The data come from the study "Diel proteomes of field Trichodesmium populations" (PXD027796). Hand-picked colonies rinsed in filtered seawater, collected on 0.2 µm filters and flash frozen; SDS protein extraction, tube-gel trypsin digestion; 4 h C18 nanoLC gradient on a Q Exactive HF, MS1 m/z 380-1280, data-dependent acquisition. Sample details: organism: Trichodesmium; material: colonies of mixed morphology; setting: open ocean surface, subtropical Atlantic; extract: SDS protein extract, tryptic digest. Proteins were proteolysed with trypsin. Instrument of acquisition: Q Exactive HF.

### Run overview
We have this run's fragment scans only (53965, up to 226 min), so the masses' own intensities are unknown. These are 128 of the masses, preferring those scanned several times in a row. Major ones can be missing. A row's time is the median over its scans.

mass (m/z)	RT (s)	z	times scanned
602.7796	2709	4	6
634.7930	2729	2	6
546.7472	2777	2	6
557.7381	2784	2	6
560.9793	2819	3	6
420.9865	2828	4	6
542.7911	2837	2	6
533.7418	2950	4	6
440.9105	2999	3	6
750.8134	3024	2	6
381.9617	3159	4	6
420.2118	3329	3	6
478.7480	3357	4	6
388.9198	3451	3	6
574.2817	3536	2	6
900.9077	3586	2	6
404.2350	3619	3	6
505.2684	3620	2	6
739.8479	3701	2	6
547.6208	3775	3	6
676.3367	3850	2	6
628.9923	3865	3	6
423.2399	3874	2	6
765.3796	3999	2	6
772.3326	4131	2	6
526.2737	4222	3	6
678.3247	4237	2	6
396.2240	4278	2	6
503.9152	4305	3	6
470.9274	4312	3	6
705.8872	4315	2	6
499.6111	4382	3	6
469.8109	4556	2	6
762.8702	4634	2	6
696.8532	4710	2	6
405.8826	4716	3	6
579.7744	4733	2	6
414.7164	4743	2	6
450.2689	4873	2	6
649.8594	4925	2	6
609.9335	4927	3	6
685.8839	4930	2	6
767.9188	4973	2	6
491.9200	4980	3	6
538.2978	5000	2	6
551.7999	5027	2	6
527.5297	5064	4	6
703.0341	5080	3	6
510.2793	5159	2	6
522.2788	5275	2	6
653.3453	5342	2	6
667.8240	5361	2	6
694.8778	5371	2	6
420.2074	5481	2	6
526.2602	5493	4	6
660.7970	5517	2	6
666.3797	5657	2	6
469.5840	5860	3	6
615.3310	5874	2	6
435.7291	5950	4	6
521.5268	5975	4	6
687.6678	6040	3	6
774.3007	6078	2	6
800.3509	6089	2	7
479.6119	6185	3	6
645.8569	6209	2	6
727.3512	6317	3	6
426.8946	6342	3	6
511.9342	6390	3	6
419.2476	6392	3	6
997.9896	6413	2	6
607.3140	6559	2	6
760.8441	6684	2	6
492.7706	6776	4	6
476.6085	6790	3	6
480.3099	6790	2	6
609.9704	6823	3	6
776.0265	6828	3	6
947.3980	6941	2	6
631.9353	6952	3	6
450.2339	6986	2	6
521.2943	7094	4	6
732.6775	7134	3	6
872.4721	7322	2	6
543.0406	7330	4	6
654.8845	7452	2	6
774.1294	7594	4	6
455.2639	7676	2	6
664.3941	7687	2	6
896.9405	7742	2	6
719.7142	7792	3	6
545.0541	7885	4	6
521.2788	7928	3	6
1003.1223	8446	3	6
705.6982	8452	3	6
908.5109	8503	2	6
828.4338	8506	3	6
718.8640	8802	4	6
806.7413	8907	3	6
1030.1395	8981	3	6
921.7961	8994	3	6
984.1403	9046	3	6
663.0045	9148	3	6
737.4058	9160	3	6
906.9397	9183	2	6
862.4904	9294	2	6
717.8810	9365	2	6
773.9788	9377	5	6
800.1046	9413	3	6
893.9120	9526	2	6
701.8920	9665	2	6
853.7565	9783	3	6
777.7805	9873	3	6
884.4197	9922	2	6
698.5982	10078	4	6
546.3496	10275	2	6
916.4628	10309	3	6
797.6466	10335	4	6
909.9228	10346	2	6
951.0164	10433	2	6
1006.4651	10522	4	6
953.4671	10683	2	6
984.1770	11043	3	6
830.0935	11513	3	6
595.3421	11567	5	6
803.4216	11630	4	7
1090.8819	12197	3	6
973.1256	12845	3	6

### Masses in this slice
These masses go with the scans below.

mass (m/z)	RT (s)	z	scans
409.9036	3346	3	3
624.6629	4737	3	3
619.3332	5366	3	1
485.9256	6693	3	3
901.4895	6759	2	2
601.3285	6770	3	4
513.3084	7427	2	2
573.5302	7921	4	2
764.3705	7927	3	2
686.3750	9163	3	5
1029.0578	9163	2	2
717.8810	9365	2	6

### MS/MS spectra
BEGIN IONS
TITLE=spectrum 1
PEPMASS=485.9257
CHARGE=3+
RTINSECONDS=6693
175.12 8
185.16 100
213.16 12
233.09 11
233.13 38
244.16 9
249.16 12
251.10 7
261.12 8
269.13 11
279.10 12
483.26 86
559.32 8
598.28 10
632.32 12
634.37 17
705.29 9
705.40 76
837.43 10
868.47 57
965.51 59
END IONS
Suggested sequence: VIYDPYAFRSPK [0.99]
Annotated peaks:
a2+	185.16
y8++	483.26
y6+	705.40
y8+	965.51
y7+	868.47
internal PY-CO	233.13
y5+	634.37
b2+	213.16
internal YD	279.10
y2+	244.16
internal PY	261.12
internal YD-CO	251.10

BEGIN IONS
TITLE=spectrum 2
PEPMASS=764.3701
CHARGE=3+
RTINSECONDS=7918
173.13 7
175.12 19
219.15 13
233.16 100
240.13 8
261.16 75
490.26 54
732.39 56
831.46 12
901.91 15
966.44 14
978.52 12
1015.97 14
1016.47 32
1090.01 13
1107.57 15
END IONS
Suggested sequence: LFVEEKC(+57.02)YDEFVNKSVER [0.99]
Annotated peaks:
a2+	233.16
b2+	261.16
y6+	732.39
y4+	490.26
y16++ iso1	1016.47
y1+	175.12
y14++	901.91
y9+	1107.57
y15++	966.44
y16++	1015.97
y8+	978.52
y7+	831.46

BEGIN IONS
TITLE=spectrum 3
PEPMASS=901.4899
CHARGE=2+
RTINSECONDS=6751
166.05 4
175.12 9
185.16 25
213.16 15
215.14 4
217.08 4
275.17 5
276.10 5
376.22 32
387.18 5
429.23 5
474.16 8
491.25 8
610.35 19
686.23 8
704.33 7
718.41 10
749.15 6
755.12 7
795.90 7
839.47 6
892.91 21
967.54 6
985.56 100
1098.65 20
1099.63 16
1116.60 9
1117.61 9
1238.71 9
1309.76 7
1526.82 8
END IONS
Suggested sequence: VITDAGM(+15.99)IPGIKVDTGAK [0.90]
Annotated peaks:
y10+	985.56
y4+	376.22
a2+	185.16
y11+	1098.65
internal PGIKVD	610.35
b2+	213.16
y7+	718.41
y13-CH4SO+	1238.71
y5+	491.25
b7+	704.33
y10-H2O+	967.54
b4+	429.23
internal AGM(+15.99)	276.10
y3+	275.17
internal TD	217.08
internal IT	215.14

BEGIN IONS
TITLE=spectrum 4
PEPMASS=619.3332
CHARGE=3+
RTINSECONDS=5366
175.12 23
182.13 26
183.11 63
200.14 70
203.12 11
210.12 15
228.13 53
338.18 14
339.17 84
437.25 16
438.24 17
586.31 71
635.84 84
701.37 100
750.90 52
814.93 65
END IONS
Suggested sequence: QVQVMVSGPGAGRETAIR [0.90]
Annotated peaks:
y14++	701.37
b3-NH3+	339.17
y13++	635.84
a2+	200.14
y16++	814.93
b2+	228.13
y15++	750.90
y1+	175.12
b4-NH3+	438.24
y8++	437.25
b2-H2O+	210.12
b3-H2O+	338.18

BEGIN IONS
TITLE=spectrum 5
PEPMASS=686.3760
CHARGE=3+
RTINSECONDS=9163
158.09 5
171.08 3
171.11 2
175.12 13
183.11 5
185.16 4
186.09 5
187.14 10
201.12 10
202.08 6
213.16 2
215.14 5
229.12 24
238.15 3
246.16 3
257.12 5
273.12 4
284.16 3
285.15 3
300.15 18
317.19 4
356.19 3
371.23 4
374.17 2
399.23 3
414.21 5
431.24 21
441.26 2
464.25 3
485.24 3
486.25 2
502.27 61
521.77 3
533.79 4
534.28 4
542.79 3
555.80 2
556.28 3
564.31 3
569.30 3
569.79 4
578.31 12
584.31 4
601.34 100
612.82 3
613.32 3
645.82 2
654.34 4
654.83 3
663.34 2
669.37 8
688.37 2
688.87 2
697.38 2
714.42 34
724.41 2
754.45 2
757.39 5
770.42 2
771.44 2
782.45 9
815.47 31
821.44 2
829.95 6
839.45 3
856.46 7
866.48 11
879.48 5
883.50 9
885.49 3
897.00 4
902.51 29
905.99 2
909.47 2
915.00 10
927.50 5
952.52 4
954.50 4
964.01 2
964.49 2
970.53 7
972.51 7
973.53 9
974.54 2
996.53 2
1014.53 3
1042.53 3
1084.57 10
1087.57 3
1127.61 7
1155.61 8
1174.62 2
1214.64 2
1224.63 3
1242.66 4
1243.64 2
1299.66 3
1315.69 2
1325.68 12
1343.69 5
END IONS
Suggested sequence: LDAVNRITSNASTIVANAAR [0.99]
Annotated peaks:
y6+	601.34
y5+	502.27
y7+	714.42
y8+	815.47
y9+	902.51
b2+	229.12
y4+	431.24
b3+	300.15
y1+	175.12
b13-H2O+	1325.68
b11++	578.31
a2+	201.12
b10+	1084.57
internal IT-CO	187.14
y18++	915.00
b7+	782.45
b8+	883.50
b11+	1155.61
b6+	669.37
b9+	970.53
a11+	1127.61
y19++	972.51
internal SN	202.08
y16++	829.95
b13+	1343.69
y1-NH3+	158.09
internal NA	186.09
y4-NH3+	414.21
internal ANA	257.12
internal IT	215.14
y17++	879.48
a4+	371.23
y6-NH3+	584.31
b9-H2O+	952.52
b11-NH3++	569.79
b10-H2O++ iso1	534.28
y3+	317.19
internal SNA	273.12
b10-H2O++	533.79
internal IV-CO	185.16
b10++	542.79
b12-H2O+	1224.63
y2+	246.16
b12-NH3++	613.32
internal VANA	356.19
b11-H2O++	569.30
b4+	399.23
b12-H2O++	612.82
internal AVN	285.15
y19-NH3++	964.01
internal AVNR	441.26
a7+	754.45
b13-H2O++	663.34
y18-H2O++	905.99
internal AV	171.11
a13+	1315.69
internal IV	213.16
internal TSNA	374.17
y12+	1174.62
y16-NH3++	821.44

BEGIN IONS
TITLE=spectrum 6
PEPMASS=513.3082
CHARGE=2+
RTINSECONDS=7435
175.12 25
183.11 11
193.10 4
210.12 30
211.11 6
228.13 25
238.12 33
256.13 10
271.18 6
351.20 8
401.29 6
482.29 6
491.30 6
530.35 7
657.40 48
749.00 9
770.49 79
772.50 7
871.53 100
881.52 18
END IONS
Suggested sequence: unidentified

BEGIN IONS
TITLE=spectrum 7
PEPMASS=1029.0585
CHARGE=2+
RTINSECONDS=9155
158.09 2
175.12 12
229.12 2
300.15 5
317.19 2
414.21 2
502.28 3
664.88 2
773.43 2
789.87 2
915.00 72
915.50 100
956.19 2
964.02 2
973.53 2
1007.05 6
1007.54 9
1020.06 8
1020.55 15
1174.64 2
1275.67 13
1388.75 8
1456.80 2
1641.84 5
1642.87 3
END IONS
Same neutral mass as scan 5, in a different charge state and at about the same time. The peaks in common include scan 5's b2+, b3+, y1+, y3+, y5+, y12+ and y18++.
Suggested sequence: LDAVNRITSNASTIVANAAR [0.99]
Annotated peaks:
y18++ iso1	915.50
y18++	915.00
precursor-NH3++	1020.55
y13+	1275.67
y1+	175.12
y14+	1388.75
precursor-H2O++	1020.06
b3+	300.15
y16-NH3+	1641.84
y5+	502.28
b14+	1456.80
y12+	1174.64
y10+	973.53
y3+	317.19
y4-NH3+	414.21
b2+	229.12
y1-NH3+	158.09

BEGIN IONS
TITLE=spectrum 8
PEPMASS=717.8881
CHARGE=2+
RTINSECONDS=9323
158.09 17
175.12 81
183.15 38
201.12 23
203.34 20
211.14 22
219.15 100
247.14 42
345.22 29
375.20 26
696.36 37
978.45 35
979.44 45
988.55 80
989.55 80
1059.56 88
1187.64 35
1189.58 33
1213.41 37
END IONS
Suggested sequence: none found

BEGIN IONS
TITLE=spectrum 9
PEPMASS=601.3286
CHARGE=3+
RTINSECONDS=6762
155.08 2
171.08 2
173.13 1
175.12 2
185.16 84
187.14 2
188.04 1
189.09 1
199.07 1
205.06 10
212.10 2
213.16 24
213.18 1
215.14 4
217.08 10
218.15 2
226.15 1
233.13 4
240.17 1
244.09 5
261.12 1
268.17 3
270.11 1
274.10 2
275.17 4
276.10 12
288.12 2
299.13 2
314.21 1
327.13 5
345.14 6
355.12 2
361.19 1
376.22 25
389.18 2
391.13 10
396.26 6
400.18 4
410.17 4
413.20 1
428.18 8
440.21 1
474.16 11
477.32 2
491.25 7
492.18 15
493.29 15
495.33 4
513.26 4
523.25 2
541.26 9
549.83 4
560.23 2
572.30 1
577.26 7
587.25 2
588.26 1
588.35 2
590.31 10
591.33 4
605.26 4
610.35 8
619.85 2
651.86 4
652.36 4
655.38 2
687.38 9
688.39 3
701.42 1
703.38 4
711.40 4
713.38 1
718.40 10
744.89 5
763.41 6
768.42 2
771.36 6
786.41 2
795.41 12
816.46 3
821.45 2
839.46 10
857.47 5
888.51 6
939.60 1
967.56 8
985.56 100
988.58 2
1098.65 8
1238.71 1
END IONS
The same neutral mass as scan 3, in a different charge state and at about the same time. Recurring here: scan 3's b2+, y3+, y4+, y5+, y7+, y10+ and y11+.
Suggested sequence: VITDAGM(+15.99)IPGIKVDTGAK [0.99]
Annotated peaks:
y10+	985.56
a2+	185.16
y4+	376.22
b2+	213.16
y10++	493.29
internal AGM(+15.99)	276.10
y16++	795.41
internal TD	217.08
internal DAGM(+15.99)	391.13
internal GM(+15.99)	205.06
y6+	590.31
y7+	718.40
y14++	687.38
y11+	1098.65
internal PGIKVD	610.35
y5+	491.25
internal TDAG	345.14
internal PGIK	396.26
y9+	888.51
internal DAG	244.09
y15++	744.89
internal IT	215.14
y13++ iso1	652.36
y3+	275.17
internal PGIKV	495.33
y11++	549.83
y13++	651.86
internal M(+15.99)I-CO	233.13
internal IPG	268.17
y13-CH4SO++	619.85
internal IT-CO	187.14
y14-CH4SO++	655.38
internal TDA	288.12
internal PG	155.08
y16-H2O++	786.41
y2+	218.15
internal AGM(+15.99)I	389.18
internal DTG	274.10
internal TDA-H2O	270.11
internal TD-CO	189.09
y13-CH4SO+	1238.71
internal M(+15.99)I	261.12
y6-H2O+	572.30
internal TD-H2O	199.07
b3+	314.21

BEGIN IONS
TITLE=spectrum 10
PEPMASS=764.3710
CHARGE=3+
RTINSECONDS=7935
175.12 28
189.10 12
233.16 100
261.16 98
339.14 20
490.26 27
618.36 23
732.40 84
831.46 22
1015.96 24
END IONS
Same precursor as scan 2 and at about the same time. Shared peaks include scan 2's b2+, y1+, y4+, y6+, y7+ and y16++.
Suggested sequence: LFVEEKC(+57.02)YDEFVNKSVER [0.90]
Annotated peaks:
a2+	233.16
b2+	261.16
y6+	732.40
y1+	175.12
y4+	490.26
y16++	1015.96
y5+	618.36
y7+	831.46

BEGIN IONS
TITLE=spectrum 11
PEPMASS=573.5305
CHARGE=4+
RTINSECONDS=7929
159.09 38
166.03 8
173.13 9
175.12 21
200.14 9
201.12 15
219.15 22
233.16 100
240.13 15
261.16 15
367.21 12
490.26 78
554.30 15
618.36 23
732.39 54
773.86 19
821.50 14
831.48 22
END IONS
Same neutral mass as scan 10, in a different charge state and at about the same time. Recurring here: scan 10's b2+, y1+, y4+, y5+ and y6+.
Suggested sequence: LFVEEKC(+57.02)YDEFVNKSVER [0.90]
Annotated peaks:
a2+	233.16
y4+	490.26
y6+	732.39
y5+	618.36
y7+	831.48
y1+	175.12
b2+	261.16
y9++	554.30

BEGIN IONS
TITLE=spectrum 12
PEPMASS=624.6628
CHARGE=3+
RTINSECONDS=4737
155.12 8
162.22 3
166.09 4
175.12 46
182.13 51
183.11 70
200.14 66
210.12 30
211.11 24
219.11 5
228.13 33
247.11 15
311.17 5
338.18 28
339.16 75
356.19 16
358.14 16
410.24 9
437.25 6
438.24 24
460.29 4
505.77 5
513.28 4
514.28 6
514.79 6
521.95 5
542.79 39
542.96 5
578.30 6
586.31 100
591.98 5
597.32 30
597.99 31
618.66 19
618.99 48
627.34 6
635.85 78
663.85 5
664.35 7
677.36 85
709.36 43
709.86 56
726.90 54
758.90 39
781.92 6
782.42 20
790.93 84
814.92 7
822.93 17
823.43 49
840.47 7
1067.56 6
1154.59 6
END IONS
Against scan 4, the neutral mass is about 15.99 Da heavier. Recurring here: that scan's b2+, y1+, y8++ and y13++. Moved by the same mass, divided by the ion's charge: scan 4's y14++ to 709.36, y15++ to 758.90, y16++ to 822.93.
Suggested sequence: QVQVM(+15.99)VSGPGAGRETAIR [0.99]
Annotated peaks:
y12++	586.31
y14-CH4SO++	677.36
y16-CH4SO++	790.93
y13++	635.85
b3-NH3+	339.16
a2+	200.14
y14++ iso1	709.86
y15-CH4SO++	726.90
precursor-NH3+++	618.99
y1+	175.12
y14++	709.36
y11++	542.79
y15++	758.90
b2+	228.13
b2-H2O+	210.12
b3-H2O+	338.18
b4-NH3+	438.24
b2-NH3+	211.11
precursor-H2O+++	618.66
y16++	822.93
b3+	356.19
internal VM(+15.99)	247.11
y12-NH3+	1154.59
y11-NH3+	1067.56
y10++ iso1	514.79
y13-NH3++	627.34
y8++	437.25
y10++	514.28
internal VM(+15.99)-CO	219.11
y10-NH3++	505.77
y4+	460.29

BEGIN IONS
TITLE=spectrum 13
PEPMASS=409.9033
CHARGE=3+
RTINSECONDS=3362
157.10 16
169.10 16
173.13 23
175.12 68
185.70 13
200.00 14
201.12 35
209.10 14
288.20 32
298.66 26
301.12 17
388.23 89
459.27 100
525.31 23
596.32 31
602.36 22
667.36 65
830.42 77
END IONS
Suggested sequence: GVLKYAHAGGVR [0.99]
Annotated peaks:
y5+	459.27
y4+	388.23
y8+	830.42
y1+	175.12
y7+	667.36
y6+	596.32
y6++	298.66
b2+	157.10
internal AH	209.10

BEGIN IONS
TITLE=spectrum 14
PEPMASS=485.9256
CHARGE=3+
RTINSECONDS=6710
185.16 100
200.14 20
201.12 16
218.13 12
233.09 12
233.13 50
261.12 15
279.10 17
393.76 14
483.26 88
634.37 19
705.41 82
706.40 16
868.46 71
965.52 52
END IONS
Same precursor as scan 1 and at about the same time. Recurring here: scan 1's y5+, y6+, y7+, y8+ and y8++.
Suggested sequence: VIYDPYAFRSPK [0.90]
Annotated peaks:
a2+	185.16
y8++	483.26
y6+	705.41
y7+	868.46
y8+	965.52
internal PY-CO	233.13
y5+	634.37
internal YD	279.10
internal PY	261.12

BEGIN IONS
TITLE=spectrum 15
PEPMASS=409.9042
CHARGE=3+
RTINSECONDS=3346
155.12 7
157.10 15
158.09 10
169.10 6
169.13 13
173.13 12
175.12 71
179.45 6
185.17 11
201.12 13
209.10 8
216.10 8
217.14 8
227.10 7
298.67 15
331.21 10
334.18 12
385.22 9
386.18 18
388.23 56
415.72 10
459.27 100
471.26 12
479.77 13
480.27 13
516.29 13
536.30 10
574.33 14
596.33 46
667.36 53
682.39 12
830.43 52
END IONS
The same precursor as scan 13 and at about the same time. Recurring here: that scan's b2+, y1+, y4+, y5+, y6+, y6++, y7+ and y8+.
Suggested sequence: GVLKYAHAGGVR [0.99]
Annotated peaks:
y5+	459.27
y1+	175.12
y4+	388.23
y7+	667.36
y8+	830.43
y6+	596.33
b2+	157.10
y6++	298.67
y9++ iso1	480.27
y9++	479.77
y7++	334.18
y1-NH3+	158.09
y3+	331.21
y10++	536.30
y8++	415.72
b7++	385.22
internal AH	209.10

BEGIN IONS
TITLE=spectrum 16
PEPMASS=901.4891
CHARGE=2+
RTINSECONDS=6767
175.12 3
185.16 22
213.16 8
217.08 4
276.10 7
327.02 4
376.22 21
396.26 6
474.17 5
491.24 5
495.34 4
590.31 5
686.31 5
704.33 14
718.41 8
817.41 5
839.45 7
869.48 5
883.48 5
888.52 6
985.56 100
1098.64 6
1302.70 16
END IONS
The same neutral mass as scan 9, in a different charge state and at about the same time. The peaks in common include that scan's b2+, y4+, y5+, y6+, y7+, y9+, y10+ and y11+.
Suggested sequence: VITDAGM(+15.99)IPGIKVDTGAK [0.99]
Annotated peaks:
y10+	985.56
a2+	185.16
y4+	376.22
y13+	1302.70
b7+	704.33
b2+	213.16
y7+	718.41
internal AGM(+15.99)	276.10
internal PGIK	396.26
y9+	888.52
y11+	1098.64
b7-H2O+	686.31
precursor-CH4SO++	869.48
y6+	590.31
b8+	817.41
y5+	491.24
internal TD	217.08

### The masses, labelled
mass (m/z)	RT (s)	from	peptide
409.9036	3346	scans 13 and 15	GVLKYAHAGGVR
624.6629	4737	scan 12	QVQVM(+15.99)VSGPGAGRETAIR
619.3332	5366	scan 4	QVQVMVSGPGAGRETAIR
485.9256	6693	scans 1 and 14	VIYDPYAFRSPK
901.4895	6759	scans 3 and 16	VITDAGM(+15.99)IPGIKVDTGAK
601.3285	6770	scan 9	VITDAGM(+15.99)IPGIKVDTGAK
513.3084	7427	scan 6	unassigned
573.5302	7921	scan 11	LFVEEKC(+57.02)YDEFVNKSVER
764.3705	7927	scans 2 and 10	LFVEEKC(+57.02)YDEFVNKSVER
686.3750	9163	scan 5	LDAVNRITSNASTIVANAAR
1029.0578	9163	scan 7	LDAVNRITSNASTIVANAAR
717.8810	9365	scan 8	unassigned